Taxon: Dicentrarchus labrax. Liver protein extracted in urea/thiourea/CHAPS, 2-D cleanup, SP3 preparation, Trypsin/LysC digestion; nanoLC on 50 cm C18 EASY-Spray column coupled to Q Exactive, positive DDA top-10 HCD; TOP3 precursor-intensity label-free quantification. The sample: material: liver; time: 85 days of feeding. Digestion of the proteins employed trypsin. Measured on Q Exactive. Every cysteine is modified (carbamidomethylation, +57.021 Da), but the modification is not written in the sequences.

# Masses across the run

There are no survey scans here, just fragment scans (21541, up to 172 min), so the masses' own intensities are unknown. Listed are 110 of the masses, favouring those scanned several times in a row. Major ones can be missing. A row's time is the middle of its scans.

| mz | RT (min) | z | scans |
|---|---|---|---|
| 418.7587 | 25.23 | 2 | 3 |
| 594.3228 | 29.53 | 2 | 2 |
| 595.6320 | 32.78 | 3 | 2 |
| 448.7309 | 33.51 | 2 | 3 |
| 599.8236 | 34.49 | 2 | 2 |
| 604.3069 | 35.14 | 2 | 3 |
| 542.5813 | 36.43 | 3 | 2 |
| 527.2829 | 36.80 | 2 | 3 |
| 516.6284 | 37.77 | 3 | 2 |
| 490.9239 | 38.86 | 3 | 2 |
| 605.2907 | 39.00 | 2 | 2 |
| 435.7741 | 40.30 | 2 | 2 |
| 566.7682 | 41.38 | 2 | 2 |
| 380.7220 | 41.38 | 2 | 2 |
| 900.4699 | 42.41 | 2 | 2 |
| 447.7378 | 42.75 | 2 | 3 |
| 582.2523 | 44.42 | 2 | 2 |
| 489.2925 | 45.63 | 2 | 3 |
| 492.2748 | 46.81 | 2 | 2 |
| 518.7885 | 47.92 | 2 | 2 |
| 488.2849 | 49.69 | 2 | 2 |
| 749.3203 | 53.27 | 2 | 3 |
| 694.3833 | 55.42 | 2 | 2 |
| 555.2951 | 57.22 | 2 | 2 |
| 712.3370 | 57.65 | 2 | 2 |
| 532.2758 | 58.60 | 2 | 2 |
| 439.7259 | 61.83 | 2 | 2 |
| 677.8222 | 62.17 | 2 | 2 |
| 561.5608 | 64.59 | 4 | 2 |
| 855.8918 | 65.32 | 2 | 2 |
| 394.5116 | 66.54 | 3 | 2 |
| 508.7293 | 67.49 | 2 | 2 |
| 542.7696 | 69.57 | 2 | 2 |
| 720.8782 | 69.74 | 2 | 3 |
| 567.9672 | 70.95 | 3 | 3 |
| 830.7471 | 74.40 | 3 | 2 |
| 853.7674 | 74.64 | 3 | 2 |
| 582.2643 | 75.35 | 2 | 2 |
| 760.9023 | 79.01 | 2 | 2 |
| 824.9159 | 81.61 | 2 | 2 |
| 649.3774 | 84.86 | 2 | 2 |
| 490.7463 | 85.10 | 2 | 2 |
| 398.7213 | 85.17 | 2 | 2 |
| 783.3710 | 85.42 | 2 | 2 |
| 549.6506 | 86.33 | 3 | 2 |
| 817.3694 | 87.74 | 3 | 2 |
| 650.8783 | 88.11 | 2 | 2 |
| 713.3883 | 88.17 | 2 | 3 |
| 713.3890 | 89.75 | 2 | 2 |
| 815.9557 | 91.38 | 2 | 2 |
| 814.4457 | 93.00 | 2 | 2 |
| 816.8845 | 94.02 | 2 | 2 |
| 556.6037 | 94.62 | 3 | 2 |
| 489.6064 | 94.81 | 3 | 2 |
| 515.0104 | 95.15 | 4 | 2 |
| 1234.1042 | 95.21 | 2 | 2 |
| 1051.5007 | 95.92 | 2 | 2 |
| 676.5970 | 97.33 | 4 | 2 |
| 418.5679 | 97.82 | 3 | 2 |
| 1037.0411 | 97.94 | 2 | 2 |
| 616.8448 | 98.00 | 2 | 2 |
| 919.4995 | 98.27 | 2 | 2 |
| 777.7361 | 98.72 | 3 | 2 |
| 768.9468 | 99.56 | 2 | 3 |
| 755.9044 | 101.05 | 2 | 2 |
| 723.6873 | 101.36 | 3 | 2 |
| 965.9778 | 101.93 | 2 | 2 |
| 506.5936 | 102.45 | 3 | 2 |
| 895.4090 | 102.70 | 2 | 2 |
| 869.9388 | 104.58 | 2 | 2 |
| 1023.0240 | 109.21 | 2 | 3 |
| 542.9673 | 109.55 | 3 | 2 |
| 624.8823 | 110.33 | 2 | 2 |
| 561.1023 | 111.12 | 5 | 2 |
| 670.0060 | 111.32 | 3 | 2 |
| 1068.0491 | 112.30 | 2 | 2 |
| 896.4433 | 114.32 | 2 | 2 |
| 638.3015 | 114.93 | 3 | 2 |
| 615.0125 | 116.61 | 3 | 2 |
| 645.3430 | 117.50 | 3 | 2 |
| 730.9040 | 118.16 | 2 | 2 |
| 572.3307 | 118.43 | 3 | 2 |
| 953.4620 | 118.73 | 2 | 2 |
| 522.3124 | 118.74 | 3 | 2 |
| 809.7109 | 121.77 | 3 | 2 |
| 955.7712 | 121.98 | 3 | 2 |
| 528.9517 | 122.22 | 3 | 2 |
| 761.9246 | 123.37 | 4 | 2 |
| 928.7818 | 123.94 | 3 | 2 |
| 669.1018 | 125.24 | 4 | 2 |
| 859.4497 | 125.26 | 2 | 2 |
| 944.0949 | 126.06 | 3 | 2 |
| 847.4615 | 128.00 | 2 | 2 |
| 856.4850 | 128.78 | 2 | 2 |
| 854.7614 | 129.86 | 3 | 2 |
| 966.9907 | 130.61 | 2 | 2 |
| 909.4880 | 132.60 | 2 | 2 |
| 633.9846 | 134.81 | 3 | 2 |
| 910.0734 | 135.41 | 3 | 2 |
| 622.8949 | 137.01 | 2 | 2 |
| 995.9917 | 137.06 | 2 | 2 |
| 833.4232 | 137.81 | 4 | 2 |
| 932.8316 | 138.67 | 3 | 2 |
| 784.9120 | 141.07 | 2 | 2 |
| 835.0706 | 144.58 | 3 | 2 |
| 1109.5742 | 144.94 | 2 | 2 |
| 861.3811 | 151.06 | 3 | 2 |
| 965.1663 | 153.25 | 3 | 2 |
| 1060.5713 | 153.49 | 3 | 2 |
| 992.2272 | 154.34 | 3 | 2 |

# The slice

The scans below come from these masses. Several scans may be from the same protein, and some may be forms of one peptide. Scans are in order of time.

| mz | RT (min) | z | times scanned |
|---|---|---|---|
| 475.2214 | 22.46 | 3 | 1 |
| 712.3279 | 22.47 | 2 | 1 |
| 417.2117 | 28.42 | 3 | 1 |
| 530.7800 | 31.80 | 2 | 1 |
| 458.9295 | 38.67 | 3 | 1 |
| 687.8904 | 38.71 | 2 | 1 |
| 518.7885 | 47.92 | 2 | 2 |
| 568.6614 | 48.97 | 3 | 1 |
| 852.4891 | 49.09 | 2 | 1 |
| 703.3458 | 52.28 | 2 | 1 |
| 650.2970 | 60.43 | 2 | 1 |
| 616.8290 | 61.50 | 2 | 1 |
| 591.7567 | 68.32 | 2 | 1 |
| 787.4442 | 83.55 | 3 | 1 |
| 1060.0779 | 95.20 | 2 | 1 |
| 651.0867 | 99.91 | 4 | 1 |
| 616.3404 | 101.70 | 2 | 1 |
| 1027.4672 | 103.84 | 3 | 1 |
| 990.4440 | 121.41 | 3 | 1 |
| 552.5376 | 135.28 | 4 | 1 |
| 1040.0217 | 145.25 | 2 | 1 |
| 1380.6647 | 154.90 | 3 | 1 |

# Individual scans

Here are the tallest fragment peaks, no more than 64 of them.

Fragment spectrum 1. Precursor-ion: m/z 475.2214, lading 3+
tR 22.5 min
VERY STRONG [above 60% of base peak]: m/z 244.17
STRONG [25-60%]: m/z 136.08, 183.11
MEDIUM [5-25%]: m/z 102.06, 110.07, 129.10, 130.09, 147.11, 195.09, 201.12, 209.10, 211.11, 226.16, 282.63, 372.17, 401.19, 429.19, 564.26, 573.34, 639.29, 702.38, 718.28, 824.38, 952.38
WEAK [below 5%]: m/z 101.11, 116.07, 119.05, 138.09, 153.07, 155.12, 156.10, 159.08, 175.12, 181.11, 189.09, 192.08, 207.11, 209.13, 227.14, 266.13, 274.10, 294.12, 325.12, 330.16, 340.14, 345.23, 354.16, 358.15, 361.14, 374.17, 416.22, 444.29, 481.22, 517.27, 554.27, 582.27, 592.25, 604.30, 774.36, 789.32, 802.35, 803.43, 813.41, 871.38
Fragment ions:
147.11 y1 +K
244.17 y2 +P
416.22 y4 +GD
517.27 y5 +T
604.30 y6 +S
824.38 y8 +GY
481.22 y9^2+ +H
129.10 y1-H2O
130.09 y1-NH3
226.16 y2-H2O
227.14 y2-NH3
211.11 b2-H2O
374.17 b3-H2O
582.27 b5-H2O
639.29 b6-H2O
802.35 b7-H2O
102.06 a1
201.12 a2
159.08 internal TG
181.11 internal AH-CO
189.09 internal ST
195.09 internal HG
209.10 internal AH
266.13 internal AHG
274.10 internal TGD
358.15 internal HGY
361.14 internal STGD
372.17 internal YAH
429.19 internal YAHG
101.11 K immonium
110.07 H immonium
136.08 Y immonium
Match: EVYAHGYSTGDPK, probability 99%
Source protein: Glutathione S-transferase 3, mitochondrial (mgst3a, A0A8C4FA87)

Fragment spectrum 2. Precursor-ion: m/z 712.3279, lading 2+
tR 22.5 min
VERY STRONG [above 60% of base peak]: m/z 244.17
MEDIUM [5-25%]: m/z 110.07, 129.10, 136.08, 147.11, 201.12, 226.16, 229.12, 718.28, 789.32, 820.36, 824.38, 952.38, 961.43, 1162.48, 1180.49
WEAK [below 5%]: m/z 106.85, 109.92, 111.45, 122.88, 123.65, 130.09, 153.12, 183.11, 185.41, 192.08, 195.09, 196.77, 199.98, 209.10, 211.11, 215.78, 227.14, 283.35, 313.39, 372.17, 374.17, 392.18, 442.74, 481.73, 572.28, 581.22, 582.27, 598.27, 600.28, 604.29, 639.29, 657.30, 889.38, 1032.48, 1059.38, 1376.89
Same neutral mass as scan 1, in a different charge state and at about the same time. The peaks in common include scan 1's y1, y2, y6 and y8.
Fragment ions:
147.11 y1 +K
244.17 y2 +P
604.29 y6
824.38 y8 +GY
961.43 y9 +H
1032.48 y10 +A
598.27 y11^2+ +Y
229.12 b2 +EV
392.18 b3 +Y
600.28 b5 +AH
657.30 b6 +G
820.36 b7 +Y
1180.49 b11
129.10 y1-H2O
130.09 y1-NH3
226.16 y2-H2O
227.14 y2-NH3
211.11 b2-H2O
374.17 b3-H2O
582.27 b5-H2O
639.29 b6-H2O
889.38 b8-H2O
1162.48 b11-H2O
201.12 a2
572.28 a5
195.09 internal HG
209.10 internal AH
372.17 internal YAH
110.07 H immonium
136.08 Y immonium
Match: EVYAHGYSTGDPK, probability 99%
Source protein: Glutathione S-transferase 3, mitochondrial (mgst3a, A0A8C4FA87)

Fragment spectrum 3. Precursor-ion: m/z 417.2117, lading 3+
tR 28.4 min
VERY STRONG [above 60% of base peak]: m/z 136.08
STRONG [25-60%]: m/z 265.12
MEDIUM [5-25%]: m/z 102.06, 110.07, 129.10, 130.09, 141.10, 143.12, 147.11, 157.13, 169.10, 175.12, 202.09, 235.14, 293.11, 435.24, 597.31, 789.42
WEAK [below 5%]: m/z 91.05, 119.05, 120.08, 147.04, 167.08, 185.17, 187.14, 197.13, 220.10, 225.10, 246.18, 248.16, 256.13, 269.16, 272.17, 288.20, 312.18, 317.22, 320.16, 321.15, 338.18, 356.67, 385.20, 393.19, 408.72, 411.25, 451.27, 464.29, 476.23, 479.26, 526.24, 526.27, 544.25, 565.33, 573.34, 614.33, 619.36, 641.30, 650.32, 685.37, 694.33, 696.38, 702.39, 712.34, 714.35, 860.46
Fragment ions:
147.11 y1 +K
246.18 y2 +V
317.22 y3 +A
464.29 y4 +F
565.33 y5 +T
702.39 y6 +H
789.42 y7 +S
860.46 y8 +A
479.26 y9^2+ +P
293.11 b2 +YE
129.10 y1-H2O
130.09 y1-NH3
685.37 y6-NH3
265.12 a2
141.10 internal PA-CO
169.10 internal PA
225.10 internal SH
256.13 internal PAS
320.16 internal TFA
393.19 internal PASH
641.30 internal PASHTF
102.06 E immonium
110.07 H immonium
120.08 F immonium
136.08 Y immonium
Match: YEPASHTFAVK, probability 99%
Source protein: Protein disulfide-isomerase A4 (PDIA4, E6ZII6)

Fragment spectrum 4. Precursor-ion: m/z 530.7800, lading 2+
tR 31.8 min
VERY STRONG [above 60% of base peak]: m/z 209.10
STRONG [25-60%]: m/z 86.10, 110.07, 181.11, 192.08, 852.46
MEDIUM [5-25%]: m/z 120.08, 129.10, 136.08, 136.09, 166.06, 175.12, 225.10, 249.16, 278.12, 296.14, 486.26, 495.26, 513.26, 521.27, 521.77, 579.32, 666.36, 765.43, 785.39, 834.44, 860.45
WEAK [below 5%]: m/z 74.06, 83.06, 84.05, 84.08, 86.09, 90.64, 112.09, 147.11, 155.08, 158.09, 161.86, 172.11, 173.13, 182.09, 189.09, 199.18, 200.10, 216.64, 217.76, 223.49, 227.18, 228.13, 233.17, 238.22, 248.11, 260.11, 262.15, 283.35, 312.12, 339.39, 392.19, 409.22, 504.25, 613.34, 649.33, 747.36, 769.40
Fragment ions:
175.12 y1 +R
409.22 y3 +SF
579.32 y5 +GL
666.36 y6 +S
765.43 y7 +V
852.46 y8 +S
495.26 y9^2+ +H
209.10 b2 +AH
296.14 b3 +S
158.09 y1-NH3
392.19 y3-NH3
649.33 y6-NH3
834.44 y8-H2O
486.26 y9-H2O^2+
278.12 b3-H2O
181.11 a2
521.77 parent-H2O^2+
225.10 internal HS
86.10 L/I immonium
110.07 H immonium
112.09 R-NH3 immonium
120.08 F immonium
Match: AHSVSGLSFR, probability 99%
Source protein: Keratin 93 (krt94, A0A8C4ILG3) (or a close relative)

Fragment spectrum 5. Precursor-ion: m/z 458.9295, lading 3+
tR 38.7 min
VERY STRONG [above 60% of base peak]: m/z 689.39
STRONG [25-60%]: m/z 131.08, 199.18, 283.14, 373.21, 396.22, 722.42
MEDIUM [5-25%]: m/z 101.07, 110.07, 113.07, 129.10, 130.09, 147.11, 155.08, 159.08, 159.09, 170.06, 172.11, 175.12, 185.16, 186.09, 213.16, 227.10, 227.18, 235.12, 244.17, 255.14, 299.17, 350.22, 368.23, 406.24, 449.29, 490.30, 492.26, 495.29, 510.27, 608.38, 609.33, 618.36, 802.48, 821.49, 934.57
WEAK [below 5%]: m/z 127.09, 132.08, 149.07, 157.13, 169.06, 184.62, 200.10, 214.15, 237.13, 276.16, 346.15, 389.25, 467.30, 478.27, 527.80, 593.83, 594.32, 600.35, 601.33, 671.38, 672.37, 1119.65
Fragment ions:
147.11 y1 +K
276.16 y2 +E
373.21 y3 +P
510.27 y4 +H
609.33 y5 +V
722.42 y6 +I
821.49 y7 +V
934.57 y8 +I
1119.65 y10 +GQ
406.24 y11^3+ +P
159.08 b2 +AS
129.10 y1-H2O
130.09 y1-NH3
492.26 y4-H2O
600.35 y11-NH3^2+
131.08 a2
283.14 internal PGQ
299.17 internal GQI
350.22 internal IVH
396.22 internal PGQI
449.29 internal VIVH
495.29 internal PGQIV
608.38 internal PGQIVI
101.07 Q immonium
110.07 H immonium
Match: ASPGQIVIVHPEK, probability 99%
Source protein: Protein disulfide-isomerase A4 (PDIA4, E6ZII6)

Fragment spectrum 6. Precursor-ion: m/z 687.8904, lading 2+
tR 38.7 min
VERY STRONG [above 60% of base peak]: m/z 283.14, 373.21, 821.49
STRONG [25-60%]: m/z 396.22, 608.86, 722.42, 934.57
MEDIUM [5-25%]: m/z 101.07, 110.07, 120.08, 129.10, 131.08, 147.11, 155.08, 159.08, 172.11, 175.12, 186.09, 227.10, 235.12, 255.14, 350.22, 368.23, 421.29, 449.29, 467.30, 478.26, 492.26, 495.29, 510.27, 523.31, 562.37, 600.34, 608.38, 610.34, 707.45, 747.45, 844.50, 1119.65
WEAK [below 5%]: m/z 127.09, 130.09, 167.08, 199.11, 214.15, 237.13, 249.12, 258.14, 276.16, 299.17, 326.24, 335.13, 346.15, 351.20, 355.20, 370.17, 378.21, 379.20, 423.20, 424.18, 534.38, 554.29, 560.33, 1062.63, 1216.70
The same neutral mass as scan 5, at another charge and at about the same time. The peaks in common include that scan's y1, y2, y3, y4, y6, y7, y8 and y10.
Fragment ions:
147.11 y1 +K
276.16 y2 +E
373.21 y3 +P
510.27 y4 +H
722.42 y6 +IV
821.49 y7 +V
934.57 y8 +I
1062.63 y9 +Q
1119.65 y10 +G
560.33 y10^2+
1216.70 y11 +P
608.86 y11^2+
159.08 b2 +AS
554.29 b6
129.10 y1-H2O
130.09 y1-NH3
258.14 y2-H2O
355.20 y3-H2O
492.26 y4-H2O
523.31 y9-NH3^2+
600.34 y11-NH3^2+
423.20 b5-H2O
424.18 b5-NH3
131.08 a2
127.09 internal PG-CO
155.08 internal PG
186.09 internal GQ
199.11 internal PE-CO
227.10 internal PE
235.12 internal HP
237.13 internal VH
283.14 internal PGQ
299.17 internal GQI
326.24 internal IVI
350.22 internal IVH
370.17 internal SPGQ
396.22 internal PGQI
449.29 internal VIVH
495.29 internal PGQIV
608.38 internal PGQIVI
101.07 Q immonium
110.07 H immonium
Match: ASPGQIVIVHPEK, probability 99%
Source protein: Protein disulfide-isomerase A4 (PDIA4, E6ZII6)

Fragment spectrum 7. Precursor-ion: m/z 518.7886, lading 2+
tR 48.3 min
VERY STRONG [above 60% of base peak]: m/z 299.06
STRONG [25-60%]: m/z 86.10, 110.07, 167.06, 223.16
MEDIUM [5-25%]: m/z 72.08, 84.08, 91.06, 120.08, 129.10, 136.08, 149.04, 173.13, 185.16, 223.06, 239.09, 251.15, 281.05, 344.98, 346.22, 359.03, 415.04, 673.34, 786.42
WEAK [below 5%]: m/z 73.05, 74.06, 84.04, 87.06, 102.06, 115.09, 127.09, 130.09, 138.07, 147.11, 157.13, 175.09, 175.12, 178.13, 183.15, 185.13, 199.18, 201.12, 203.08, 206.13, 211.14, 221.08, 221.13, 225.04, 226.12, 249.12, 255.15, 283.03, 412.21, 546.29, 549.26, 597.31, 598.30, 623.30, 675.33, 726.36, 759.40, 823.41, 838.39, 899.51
Fragment ions:
175.12 y1 +R
673.34 y6
786.42 y7 +L
899.51 y8 +L
251.15 b2 +HL
255.15 y2-NH3
346.22 b3-H2O
223.16 a2
74.06 T immonium
86.10 L/I immonium
110.07 H immonium
Match: HLLGWTGPR, probability 99%
Source protein: Glutathione S-transferase 3, mitochondrial (mgst3a, A0A8C4FA87)

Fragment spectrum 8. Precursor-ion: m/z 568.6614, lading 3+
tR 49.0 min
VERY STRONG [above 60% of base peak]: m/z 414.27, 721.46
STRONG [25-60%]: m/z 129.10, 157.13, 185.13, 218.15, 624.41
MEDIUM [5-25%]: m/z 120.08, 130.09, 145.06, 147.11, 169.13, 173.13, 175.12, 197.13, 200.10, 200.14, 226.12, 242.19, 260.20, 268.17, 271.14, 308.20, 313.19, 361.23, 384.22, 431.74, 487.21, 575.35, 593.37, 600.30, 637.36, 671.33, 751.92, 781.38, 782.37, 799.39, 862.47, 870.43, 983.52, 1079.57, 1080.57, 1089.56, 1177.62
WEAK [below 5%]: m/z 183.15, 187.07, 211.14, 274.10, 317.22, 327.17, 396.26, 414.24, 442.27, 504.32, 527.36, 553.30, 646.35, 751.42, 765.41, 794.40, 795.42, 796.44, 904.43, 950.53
Fragment ions:
147.11 y1 +K
218.15 y2 +A
317.22 y3 +V
414.27 y4 +P
527.36 y5 +I
624.41 y6 +P
721.46 y7 +P
361.23 y7^2+
950.53 y9 +ND
1079.57 y10 +E
185.13 b2 +IA
313.19 b3 +Q
384.22 b4 +A
983.52 b9
1080.57 b10 +P
1177.62 b11 +P
129.10 y1-H2O
130.09 y1-NH3
200.14 y2-H2O
396.26 y4-H2O
751.42 y14-H2O^2+
751.92 y14-NH3^2+
157.13 a2
169.13 internal PV-CO
183.15 internal PI-CO
197.13 internal PV
200.10 internal AQ
211.14 internal PI
242.19 internal LK
268.17 internal PVA
271.14 internal AQA
308.20 internal PPI
442.27 internal ALKE
487.21 internal KEND
504.32 internal PPIPV
575.35 internal PPIPVA
Match: IAQALKENDPPIPVAK, probability 99%
Source protein: Protein disulfide-isomerase A4 (PDIA4, E6ZII6)

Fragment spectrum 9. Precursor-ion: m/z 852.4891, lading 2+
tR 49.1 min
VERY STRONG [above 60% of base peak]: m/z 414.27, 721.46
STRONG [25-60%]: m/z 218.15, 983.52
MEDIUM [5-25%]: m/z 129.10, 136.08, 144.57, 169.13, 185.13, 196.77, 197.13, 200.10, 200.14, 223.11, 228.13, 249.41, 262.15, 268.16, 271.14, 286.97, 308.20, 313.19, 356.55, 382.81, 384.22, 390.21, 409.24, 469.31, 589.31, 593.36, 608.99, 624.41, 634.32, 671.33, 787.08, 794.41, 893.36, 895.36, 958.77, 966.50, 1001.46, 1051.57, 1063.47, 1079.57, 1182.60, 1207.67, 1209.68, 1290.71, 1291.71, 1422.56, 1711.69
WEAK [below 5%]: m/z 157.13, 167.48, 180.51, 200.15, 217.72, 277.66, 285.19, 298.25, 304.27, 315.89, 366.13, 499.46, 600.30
The same neutral mass as scan 8, in a different charge state and at about the same time. Shared peaks include scan 8's b3, b4, b9, y2, y4, y6, y7 and y10.
Fragment ions:
218.15 y2 +AK
414.27 y4 +PV
624.41 y6 +PI
721.46 y7 +P
1079.57 y10 +END
1207.67 y11 +K
185.13 b2 +IA
313.19 b3 +Q
384.22 b4 +A
983.52 b9
589.31 b11^2+ +PP
1290.71 b12 +I
129.10 y1-H2O
200.14 y2-H2O
157.13 a2
285.19 a3
169.13 internal PV-CO
197.13 internal PV
200.10 internal AQ
268.16 internal PVA
271.14 internal AQA
308.20 internal PPI
1291.71 b12 iso1
Match: IAQALKENDPPIPVAK, probability 99%
Source protein: Protein disulfide-isomerase A4 (PDIA4, E6ZII6)

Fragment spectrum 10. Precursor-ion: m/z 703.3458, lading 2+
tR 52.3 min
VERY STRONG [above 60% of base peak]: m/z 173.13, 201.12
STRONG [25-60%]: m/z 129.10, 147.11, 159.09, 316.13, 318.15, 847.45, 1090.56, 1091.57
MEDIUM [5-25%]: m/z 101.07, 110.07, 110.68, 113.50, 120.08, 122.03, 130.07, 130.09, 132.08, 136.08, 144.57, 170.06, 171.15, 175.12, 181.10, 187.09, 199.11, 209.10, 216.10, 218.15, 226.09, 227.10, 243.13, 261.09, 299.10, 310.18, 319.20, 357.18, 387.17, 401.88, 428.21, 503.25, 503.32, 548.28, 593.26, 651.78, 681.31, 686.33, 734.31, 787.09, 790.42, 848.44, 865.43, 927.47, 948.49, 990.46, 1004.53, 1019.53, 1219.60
Fragment ions:
175.12 y1 +R
790.42 y6
847.45 y7 +G
948.49 y8 +T
1019.53 y9 +A
1090.56 y10 +A
1219.60 y11 +E
316.13 b2 +WE
387.17 b3 +A
101.07 Q immonium
136.08 Y immonium
159.09 W immonium
Match: WEAATGPVQQYR, probability 99%
Source protein: Collagen alpha-1(XII) chain (col12a1a, A0A8C4DV43)

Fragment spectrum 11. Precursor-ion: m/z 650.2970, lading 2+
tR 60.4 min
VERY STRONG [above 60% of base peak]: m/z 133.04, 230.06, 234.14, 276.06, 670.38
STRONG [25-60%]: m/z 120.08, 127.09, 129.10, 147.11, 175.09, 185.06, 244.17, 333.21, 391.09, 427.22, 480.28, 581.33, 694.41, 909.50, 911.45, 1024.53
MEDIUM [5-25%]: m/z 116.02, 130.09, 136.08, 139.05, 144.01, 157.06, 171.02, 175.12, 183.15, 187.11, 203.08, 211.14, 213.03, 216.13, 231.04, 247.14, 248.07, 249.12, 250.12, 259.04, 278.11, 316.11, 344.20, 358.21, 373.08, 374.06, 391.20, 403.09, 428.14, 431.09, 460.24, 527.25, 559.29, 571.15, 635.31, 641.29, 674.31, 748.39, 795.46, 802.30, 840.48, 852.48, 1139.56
Fragment ions:
147.11 y1 +K
234.14 y2 +S
333.21 y3 +V
480.28 y4 +F
581.33 y5 +T
694.41 y6 +L
795.46 y7 +T
852.48 y8 +G
909.50 y9 +G
1024.53 y10 +D
1139.56 y11 +D
276.06 b2 +CD
391.09 b3 +D
129.10 y1-H2O
130.09 y1-NH3
216.13 y2-H2O
373.08 b3-H2O
802.30 b8-H2O
133.04 a1
248.07 a2
641.29 parent-H2O^2+
187.11 internal VS
247.14 internal FV
249.12 internal TF
120.08 F immonium
Match: CDDGGTLTFVSK, probability 99%
Source protein: Actin-related protein 2/3 complex subunit (A0A8C4H854)

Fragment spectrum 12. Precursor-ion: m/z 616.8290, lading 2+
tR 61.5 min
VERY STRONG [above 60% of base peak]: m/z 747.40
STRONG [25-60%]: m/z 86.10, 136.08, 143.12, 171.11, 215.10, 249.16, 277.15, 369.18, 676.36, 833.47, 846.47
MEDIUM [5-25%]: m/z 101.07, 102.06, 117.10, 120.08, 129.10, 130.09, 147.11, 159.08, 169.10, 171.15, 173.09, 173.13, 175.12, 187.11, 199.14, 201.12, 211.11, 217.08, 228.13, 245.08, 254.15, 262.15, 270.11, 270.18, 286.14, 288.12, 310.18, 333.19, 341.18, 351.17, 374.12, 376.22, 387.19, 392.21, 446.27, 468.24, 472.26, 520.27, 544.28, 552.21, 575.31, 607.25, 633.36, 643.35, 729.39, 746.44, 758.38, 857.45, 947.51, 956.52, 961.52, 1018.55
Fragment ions:
175.12 y1 +R
262.15 y2 +S
333.19 y3 +A
446.27 y4 +L
575.31 y5 +E
676.36 y6 +T
747.40 y7 +A
846.47 y8 +V
947.51 y9 +T
1018.55 y10 +A
215.10 b2 +VD
286.14 b3 +A
387.19 b4 +T
729.39 y7-H2O
369.18 b4-H2O
468.24 b5-H2O
187.11 a2
159.08 internal AS
173.09 internal AT
173.13 internal TV-CO
201.12 internal TV
270.11 internal DAT-H2O
288.12 internal DAT
86.10 L/I immonium
102.06 E immonium
Match: VDATVATELASR, probability 99%
Source protein: Protein disulfide-isomerase A4 (PDIA4, E6ZII6)
Probable second peptide in the scan: AVVQSLLQSSAK (2+, m/z 615.86): y1 147.11, b2 171.11, b3 270.18, y4 392.21, y5 520.27, y6 633.36, y7 746.44, y8 833.47

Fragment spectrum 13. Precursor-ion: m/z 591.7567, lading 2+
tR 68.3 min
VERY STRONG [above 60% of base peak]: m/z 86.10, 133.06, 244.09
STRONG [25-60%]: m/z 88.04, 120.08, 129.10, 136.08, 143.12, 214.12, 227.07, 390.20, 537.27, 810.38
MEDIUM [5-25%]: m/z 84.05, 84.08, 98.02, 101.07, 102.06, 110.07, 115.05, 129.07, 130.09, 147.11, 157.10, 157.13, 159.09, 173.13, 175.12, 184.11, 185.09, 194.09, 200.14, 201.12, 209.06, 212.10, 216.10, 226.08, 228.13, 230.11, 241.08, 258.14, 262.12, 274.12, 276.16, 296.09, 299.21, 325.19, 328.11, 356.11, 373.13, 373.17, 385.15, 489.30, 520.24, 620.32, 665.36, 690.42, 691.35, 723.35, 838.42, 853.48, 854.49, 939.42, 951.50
Fragment ions:
147.11 y1 +K
276.16 y2 +E
390.20 y3 +N
537.27 y4 +F
723.35 y5 +W
810.38 y6 +S
939.42 y7 +E
244.09 b2 +DQ
373.13 b3 +E
129.10 y1-H2O
130.09 y1-NH3
258.14 y2-H2O
373.17 y3-NH3
520.24 y4-NH3
226.08 b2-H2O
227.07 b2-NH3
356.11 b3-NH3
88.04 a1
216.10 a2
84.05 E-H2O immonium
84.08 K-NH3 immonium
101.07 Q immonium
102.06 E immonium
120.08 F immonium
159.09 W immonium
Match: DQESWFNEK, probability 99%
Source protein: Keratin 93 (krt94, A0A8C4ILG3) (or a close relative)
Probable second peptide in the scan: QTLFASQVMR (2+, m/z 590.81): y1 175.12, b2 230.11, y5 620.32, y6 691.35, y7 838.42, y8 951.50

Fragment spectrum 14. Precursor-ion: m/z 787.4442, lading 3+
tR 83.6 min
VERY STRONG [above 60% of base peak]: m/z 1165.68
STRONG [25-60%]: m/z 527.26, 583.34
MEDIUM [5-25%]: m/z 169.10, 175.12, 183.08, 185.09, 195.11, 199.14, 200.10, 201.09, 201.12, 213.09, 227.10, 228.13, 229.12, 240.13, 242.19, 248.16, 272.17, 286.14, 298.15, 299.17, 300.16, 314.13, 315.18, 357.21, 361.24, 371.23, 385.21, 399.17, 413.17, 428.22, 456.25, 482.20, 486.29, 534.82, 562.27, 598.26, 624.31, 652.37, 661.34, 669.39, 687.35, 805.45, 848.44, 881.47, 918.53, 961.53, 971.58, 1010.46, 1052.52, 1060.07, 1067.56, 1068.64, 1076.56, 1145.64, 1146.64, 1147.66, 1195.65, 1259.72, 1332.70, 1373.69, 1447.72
Fragment ions:
248.16 y2 +TK
361.24 y3 +L
971.58 y9
486.29 y9^2+
534.82 y10^2+ +P
1165.68 y11 +P
583.34 y11^2+
1060.07 y19^2+
242.19 b2 +IK
371.23 b3 +E
669.39 b6 +VAQ
881.47 b8 +PD
1067.56 b9 +W
1195.65 b10 +K
652.37 b6-NH3
183.08 internal EA-H2O
185.09 internal PD-CO
195.11 internal PP
200.10 internal AQ
201.09 internal EA
201.12 internal EV-CO
213.09 internal PD
227.10 internal PE
229.12 internal EV
299.17 internal VAQ
300.16 internal EVA
315.18 internal WK
357.21 internal KEV
399.17 internal PDW
428.22 internal EVAQ
527.26 internal PDWK
624.31 internal PDWKP
Match: IKEVAQPDWKPPPEATLVLTK, probability 99%
Source protein: Protein disulfide-isomerase A4 (PDIA4, E6ZII6)

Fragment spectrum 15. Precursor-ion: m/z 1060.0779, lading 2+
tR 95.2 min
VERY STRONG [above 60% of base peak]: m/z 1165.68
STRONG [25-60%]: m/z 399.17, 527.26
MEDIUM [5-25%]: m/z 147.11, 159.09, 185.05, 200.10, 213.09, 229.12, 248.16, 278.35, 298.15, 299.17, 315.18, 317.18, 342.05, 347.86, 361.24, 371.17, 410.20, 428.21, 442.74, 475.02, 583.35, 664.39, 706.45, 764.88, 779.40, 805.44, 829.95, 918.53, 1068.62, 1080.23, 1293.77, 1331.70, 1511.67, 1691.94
Relative to scan 14, the neutral mass is about 241.17 Da lighter. Recurring here: that scan's y2, y3, y11 and y11^2+. Shifted by that mass: scan 14's b6 to 428.21 (b4 here).
Fragment ions:
147.11 y1 +K
248.16 y2 +T
361.24 y3 +L
1068.62 y10
1165.68 y11 +P
583.35 y11^2+
1293.77 y12 +K
1691.94 y15 +PDW
229.12 b2 +EV
428.21 b4 +AQ
410.20 b4-H2O
764.88 b14-H2O^2+
200.10 internal AQ
213.09 internal PD
299.17 internal VAQ
315.18 internal WK
399.17 internal PDW
527.26 internal PDWK
159.09 W immonium
Match: EVAQPDWKPPPEATLVLTK, probability 90%
Source protein: Protein disulfide-isomerase A4 (PDIA4, E6ZII6)

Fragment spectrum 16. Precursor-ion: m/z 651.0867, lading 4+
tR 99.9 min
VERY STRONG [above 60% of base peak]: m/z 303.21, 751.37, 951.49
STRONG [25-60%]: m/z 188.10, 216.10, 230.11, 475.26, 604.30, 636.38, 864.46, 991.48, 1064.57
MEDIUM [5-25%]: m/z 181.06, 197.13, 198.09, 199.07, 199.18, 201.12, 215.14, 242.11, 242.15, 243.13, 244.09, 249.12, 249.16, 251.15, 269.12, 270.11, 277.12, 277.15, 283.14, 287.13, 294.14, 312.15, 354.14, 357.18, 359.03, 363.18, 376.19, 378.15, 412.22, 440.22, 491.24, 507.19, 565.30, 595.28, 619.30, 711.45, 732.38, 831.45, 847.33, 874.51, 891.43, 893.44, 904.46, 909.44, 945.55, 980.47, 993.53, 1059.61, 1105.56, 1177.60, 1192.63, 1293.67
Fragment ions:
303.21 y2 +KR
475.26 y4 +GD
604.30 y5 +E
751.37 y6 +F
376.19 y6^2+
864.46 y7 +I
951.49 y8 +S
1064.57 y9 +L
1192.63 y10 +Q
1293.67 y11 +T
993.53 y17^2+
216.10 b2 +NT
287.13 b3 +A
294.14 y5-NH3^2+
198.09 b2-H2O
199.07 b2-NH3
269.12 b3-H2O
270.11 b3-NH3
188.10 a2
197.13 internal TL-H2O
201.12 internal SI
215.14 internal TL
230.11 internal TQ
242.15 internal QL
249.12 internal FE-CO
251.15 internal LH
277.12 internal FE
Match: NTALDTLHQNSITQLSIFEGDKR, probability 99%
Source protein: Actin-related protein 2/3 complex subunit (A0A8C4H854)

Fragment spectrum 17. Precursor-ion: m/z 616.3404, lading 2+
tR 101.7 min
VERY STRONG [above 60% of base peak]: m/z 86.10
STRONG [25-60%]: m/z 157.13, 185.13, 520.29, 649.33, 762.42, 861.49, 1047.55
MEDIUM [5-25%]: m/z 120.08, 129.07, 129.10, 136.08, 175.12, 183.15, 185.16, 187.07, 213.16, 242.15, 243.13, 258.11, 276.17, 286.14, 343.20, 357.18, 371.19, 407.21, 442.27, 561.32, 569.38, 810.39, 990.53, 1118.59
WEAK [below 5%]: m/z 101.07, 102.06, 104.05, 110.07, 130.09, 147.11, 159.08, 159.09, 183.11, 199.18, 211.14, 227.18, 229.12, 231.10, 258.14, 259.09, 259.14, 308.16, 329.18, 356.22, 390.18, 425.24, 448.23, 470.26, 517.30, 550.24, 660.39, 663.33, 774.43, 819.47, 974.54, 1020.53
Fragment ions:
175.12 y1 +R
276.17 y2 +T
407.21 y3 +M
520.29 y4 +I
649.33 y5 +E
762.42 y6 +L
861.49 y7 +V
990.53 y8 +E
1047.55 y9 +G
1118.59 y10 +A
185.13 b2 +LA
242.15 b3 +G
371.19 b4 +E
470.26 b5 +V
259.14 y2-NH3
390.18 y3-NH3
157.13 a2
343.20 a4
442.27 a5
101.07 internal AG-CO
129.07 internal AG
159.08 internal GE-CO
185.16 internal VL-CO
187.07 internal GE
213.16 internal VL
229.12 internal EV
243.13 internal LE
258.11 internal AGE
286.14 internal GEV
356.22 internal LEI
357.18 internal AGEV
86.10 L/I immonium
102.06 E immonium
104.05 M immonium
Match: LAGEVLEIMTR, probability 99%
Source protein: Flotillin (A0A8C4DMV7)

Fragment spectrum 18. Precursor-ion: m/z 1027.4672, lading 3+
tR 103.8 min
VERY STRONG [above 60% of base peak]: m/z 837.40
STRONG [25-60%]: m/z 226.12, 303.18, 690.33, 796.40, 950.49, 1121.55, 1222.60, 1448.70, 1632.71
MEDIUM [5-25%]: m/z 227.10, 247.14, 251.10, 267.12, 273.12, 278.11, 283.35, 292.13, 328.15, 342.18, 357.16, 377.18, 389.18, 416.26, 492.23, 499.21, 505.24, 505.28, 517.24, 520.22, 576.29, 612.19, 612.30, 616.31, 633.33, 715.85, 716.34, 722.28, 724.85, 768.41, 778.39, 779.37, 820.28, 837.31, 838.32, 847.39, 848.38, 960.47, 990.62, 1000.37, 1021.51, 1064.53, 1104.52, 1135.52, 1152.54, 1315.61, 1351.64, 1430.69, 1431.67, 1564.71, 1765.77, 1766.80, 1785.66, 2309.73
Fragment ions:
303.18 y2 +QR
416.26 y3 +I
576.29 y4 +C
690.33 y5 +N
837.40 y6 +F
950.49 y7 +I
1064.53 y8 +N
1121.55 y9 +G
1222.60 y10 +T
1351.64 y11 +E
1448.70 y12 +P
724.85 y12^2+
1765.77 y15 +SDD
505.28 b4
633.33 b5 +Q
796.40 b6 +Y
1021.51 b8 +PQ
1152.54 b9 +M
1315.61 b10 +Y
1632.71 b13 +SDD
1104.52 y9-NH3
1430.69 y12-H2O
1431.67 y12-NH3
715.85 y12-H2O^2+
716.34 y12-NH3^2+
389.18 b3-NH3
616.31 b5-NH3
778.39 b6-H2O
779.37 b6-NH3
1135.52 b9-NH3
768.41 a6
226.12 internal PQ
227.10 internal PE
251.10 internal YS
273.12 internal TGN
278.11 internal YN
292.13 internal QY
328.15 internal PET
342.18 internal NVQ
357.16 internal PQM
377.18 internal YNV
499.21 internal PETGN
505.24 internal YNVQ
517.24 internal QYPQ
520.22 internal YPQM
612.30 internal PETGNI
722.28 internal PQMYSD
Match: KYNVQYPQMYSDDPETGNIFNCIQR, probability 99%
Source protein: Glutathione S-transferase 3, mitochondrial (mgst3a, A0A8C4FA87)

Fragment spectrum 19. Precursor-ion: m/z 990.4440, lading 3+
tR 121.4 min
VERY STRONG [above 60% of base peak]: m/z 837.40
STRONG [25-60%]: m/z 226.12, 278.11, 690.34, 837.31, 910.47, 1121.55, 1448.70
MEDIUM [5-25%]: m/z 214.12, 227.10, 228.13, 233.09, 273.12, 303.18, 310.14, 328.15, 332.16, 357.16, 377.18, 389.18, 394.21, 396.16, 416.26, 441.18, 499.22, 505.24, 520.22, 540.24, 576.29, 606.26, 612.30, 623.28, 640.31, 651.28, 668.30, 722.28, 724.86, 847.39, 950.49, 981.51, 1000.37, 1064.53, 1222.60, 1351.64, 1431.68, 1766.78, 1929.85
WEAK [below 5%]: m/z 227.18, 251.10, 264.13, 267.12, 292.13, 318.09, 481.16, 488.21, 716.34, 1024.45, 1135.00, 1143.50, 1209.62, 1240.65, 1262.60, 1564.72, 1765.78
Fragment ions:
303.18 y2 +QR
416.26 y3 +I
576.29 y4 +C
690.34 y5 +N
837.40 y6 +F
950.49 y7 +I
1064.53 y8 +N
1121.55 y9 +G
1222.60 y10 +T
1351.64 y11 +E
1448.70 y12 +P
724.86 y12^2+
1765.78 y15 +SDD
278.11 b2 +YN
377.18 b3 +V
505.24 b4 +Q
668.30 b5 +Y
1431.68 y12-NH3
716.34 y12-NH3^2+
488.21 b4-NH3
651.28 b5-NH3
640.31 a5
214.12 internal NV
226.12 internal PQ
227.10 internal PE
228.13 internal VQ
233.09 internal YS-H2O
251.10 internal YS
264.13 internal QY-CO
273.12 internal TGN
292.13 internal QY
310.14 internal PET-H2O
318.09 internal SDD
328.15 internal PET
389.18 internal QYP
481.16 internal YSDD
499.22 internal PETGN
612.30 internal PETGNI
1766.78 y15 iso1
Match: YNVQYPQM[Oxidation]YSDDPETGNIFNCIQR selected as M+1, probability 90%
Source protein: Glutathione S-transferase 3, mitochondrial (mgst3a, A0A8C4FA87)

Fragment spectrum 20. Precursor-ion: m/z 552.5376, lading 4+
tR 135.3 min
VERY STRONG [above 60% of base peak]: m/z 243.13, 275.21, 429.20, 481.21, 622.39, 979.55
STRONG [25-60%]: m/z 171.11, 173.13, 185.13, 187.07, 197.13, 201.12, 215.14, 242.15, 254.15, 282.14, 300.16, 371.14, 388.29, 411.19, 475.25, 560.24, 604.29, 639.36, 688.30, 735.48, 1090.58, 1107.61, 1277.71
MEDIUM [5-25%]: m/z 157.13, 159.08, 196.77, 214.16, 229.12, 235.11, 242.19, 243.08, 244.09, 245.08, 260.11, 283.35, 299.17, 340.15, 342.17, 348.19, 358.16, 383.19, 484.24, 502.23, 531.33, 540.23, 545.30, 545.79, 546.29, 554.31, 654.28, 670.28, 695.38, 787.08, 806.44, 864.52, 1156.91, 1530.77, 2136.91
Fragment ions:
275.21 y2 +KK
388.29 y3 +L
622.39 y5 +AY
735.48 y6 +L
864.52 y7 +E
979.55 y8 +D
1107.61 y9 +Q
554.31 y9^2+
1277.71 y11 +GL
639.36 y11^2+
187.07 b2 +AD
300.16 b3 +L
429.20 b4 +E
560.24 b5 +M
688.30 b6 +Q
1090.58 y9-NH3
545.30 y9-H2O^2+
545.79 y9-NH3^2+
282.14 b3-H2O
411.19 b4-H2O
670.28 b6-H2O
159.08 a2
157.13 internal LA-CO
171.11 internal GL
185.13 internal LA
201.12 internal DL-CO
214.16 internal QI-CO
215.14 internal LE-CO
229.12 internal DL
235.11 internal AY
242.15 internal QI
242.19 internal LK
243.13 internal LE
244.09 internal QD
245.08 internal DE
260.11 internal MQ
299.17 internal GLQ
340.15 internal DLE-H2O
348.19 internal LAY
358.16 internal DLE
502.23 internal LEMQ
546.29 y9-NH3^2+ iso1
Match: ADLEMQIEGLQDELAYLKK, probability 99%
Source protein: Keratin 93 (krt94, A0A8C4ILG3) (or a close relative)

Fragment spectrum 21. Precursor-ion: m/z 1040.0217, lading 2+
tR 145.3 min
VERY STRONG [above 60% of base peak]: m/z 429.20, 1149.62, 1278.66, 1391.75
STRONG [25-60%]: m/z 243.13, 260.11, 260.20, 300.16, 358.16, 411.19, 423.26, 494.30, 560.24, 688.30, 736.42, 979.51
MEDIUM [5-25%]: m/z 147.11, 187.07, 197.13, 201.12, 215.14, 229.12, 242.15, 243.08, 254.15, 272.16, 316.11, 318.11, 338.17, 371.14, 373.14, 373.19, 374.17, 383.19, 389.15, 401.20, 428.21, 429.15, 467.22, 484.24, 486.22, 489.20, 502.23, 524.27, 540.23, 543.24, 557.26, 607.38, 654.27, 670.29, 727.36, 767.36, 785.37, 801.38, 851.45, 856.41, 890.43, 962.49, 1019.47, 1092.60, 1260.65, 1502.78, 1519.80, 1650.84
Against scan 20, the neutral mass is about 128.09 Da lighter. Recurring here: scan 20's b2, b3, b4, b5 and b6. Moved by the same mass: scan 20's y2 to 147.11 (y1 here), y3 to 260.20 (y2 here), y5 to 494.30 (y4 here), y6 to 607.38 (y5 here), y7 to 736.42 (y6 here).
Fragment ions:
147.11 y1 +K
260.20 y2 +L
423.26 y3 +Y
494.30 y4 +A
607.38 y5 +L
736.42 y6 +E
851.45 y7 +D
979.51 y8 +Q
1092.60 y9 +L
1149.62 y10 +G
1278.66 y11 +E
1391.75 y12 +I
1519.80 y13 +Q
1650.84 y14 +M
187.07 b2 +AD
300.16 b3 +L
429.20 b4 +E
560.24 b5 +M
688.30 b6 +Q
801.38 b7 +I
962.49 y8-NH3
1260.65 y11-H2O
1502.78 y13-NH3
411.19 b4-H2O
670.29 b6-H2O
272.16 a3
401.20 a4
201.12 internal DL-CO
215.14 internal LE-CO
229.12 internal DL
242.15 internal QI
243.13 internal LE
260.11 internal MQ
358.16 internal DLE
371.14 internal EMQ-H2O
373.14 internal QDE
373.19 internal MQI
374.17 internal LEM
389.15 internal EMQ
428.21 internal QIEG
486.22 internal LQDE
489.20 internal DLEM
502.23 internal LEMQ
Match: ADLEMQIEGLQDELAYLK, probability 99%
Source protein: Keratin 93 (krt94, A0A8C4ILG3) (or a close relative)

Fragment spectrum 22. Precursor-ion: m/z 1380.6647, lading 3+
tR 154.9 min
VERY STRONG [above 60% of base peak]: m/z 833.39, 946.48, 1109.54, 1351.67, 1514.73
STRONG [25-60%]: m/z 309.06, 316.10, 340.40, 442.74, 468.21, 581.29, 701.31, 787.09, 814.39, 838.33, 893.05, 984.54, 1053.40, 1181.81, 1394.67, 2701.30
Fragment ions:
833.39 y7
946.48 y8 +I
1351.67 y11 +EIY
1514.73 y12 +Y
468.21 b4
581.29 b5 +L
1109.54 b10
1394.67 b13 +DAV
Match: [Gln->pyro-Glu]-QVQELIKDGDDAVIVGVFSDEQDAAYEIYIEACNALR, probability 60%
Source protein: Protein disulfide-isomerase A4 (PDIA4, E6ZII6), if the peptide is right

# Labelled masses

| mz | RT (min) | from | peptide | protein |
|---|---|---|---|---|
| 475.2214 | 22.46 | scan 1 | EVYAHGYSTGDPK | mgst3a |
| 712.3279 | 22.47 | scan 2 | EVYAHGYSTGDPK | mgst3a |
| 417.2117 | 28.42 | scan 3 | YEPASHTFAVK | PDIA4 |
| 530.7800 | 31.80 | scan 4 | AHSVSGLSFR | krt94 (or a close relative) |
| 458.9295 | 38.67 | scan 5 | ASPGQIVIVHPEK | PDIA4 |
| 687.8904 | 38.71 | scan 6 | ASPGQIVIVHPEK | PDIA4 |
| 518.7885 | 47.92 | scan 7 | HLLGWTGPR | mgst3a |
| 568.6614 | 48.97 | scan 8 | IAQALKENDPPIPVAK | PDIA4 |
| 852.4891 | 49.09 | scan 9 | IAQALKENDPPIPVAK | PDIA4 |
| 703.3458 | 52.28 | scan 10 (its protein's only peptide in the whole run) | WEAATGPVQQYR | col12a1a (rests on one peptide) |
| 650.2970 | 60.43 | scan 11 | CDDGGTLTFVSK | Actin-related protein 2/3 complex subunit (A0A8C4H854) |
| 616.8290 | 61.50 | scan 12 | VDATVATELASR | PDIA4 |
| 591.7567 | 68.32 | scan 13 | DQESWFNEK | krt94 (or a close relative) |
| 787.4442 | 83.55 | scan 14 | IKEVAQPDWKPPPEATLVLTK | PDIA4 |
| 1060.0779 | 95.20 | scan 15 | EVAQPDWKPPPEATLVLTK | PDIA4 |
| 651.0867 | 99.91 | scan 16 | NTALDTLHQNSITQLSIFEGDKR | Actin-related protein 2/3 complex subunit (A0A8C4H854) |
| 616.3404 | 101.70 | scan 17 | LAGEVLEIMTR | Flotillin (A0A8C4DMV7) |
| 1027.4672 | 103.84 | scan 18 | KYNVQYPQMYSDDPETGNIFNCIQR | mgst3a |
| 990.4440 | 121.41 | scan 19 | YNVQYPQM[Oxidation]YSDDPETGNIFNCIQR selected as M+1 | mgst3a |
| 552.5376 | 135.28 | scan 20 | ADLEMQIEGLQDELAYLKK | krt94 (or a close relative) |
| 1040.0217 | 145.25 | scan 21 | ADLEMQIEGLQDELAYLK | krt94 (or a close relative) |
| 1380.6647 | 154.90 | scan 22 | [Gln->pyro-Glu]-QVQELIKDGDDAVIVGVFSDEQDAAYEIYIEACNALR (uncertain) | PDIA4, if the peptide is right |

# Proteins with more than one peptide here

- Scans 1, 2, 7, 18 and 19: 4 peptides of Glutathione S-transferase 3, mitochondrial (mgst3a, A0A8C4FA87). These scans cover residues 145-169, 208-220 and 245-253 of its 263 residues.
- Scans 3, 5, 6, 8, 9, 12, 14 and 15: 6 peptides of Protein disulfide-isomerase A4 (PDIA4, E6ZII6). These scans cover residues 102-129, 162-182, 348-360 and 365-375 of its 643 residues. Scan 22 may belong here too.
- Scans 4, 13, 20 and 21: 4 peptides of Keratin 93 (krt94, A0A8C4ILG3). These scans cover residues 29-38, 198-216 and 266-274 of its 410 residues.
- Scans 11 and 16: 2 peptides of Actin-related protein 2/3 complex subunit (A0A8C4H854). These scans cover residues 259-270 and 301-323 of its 355 residues.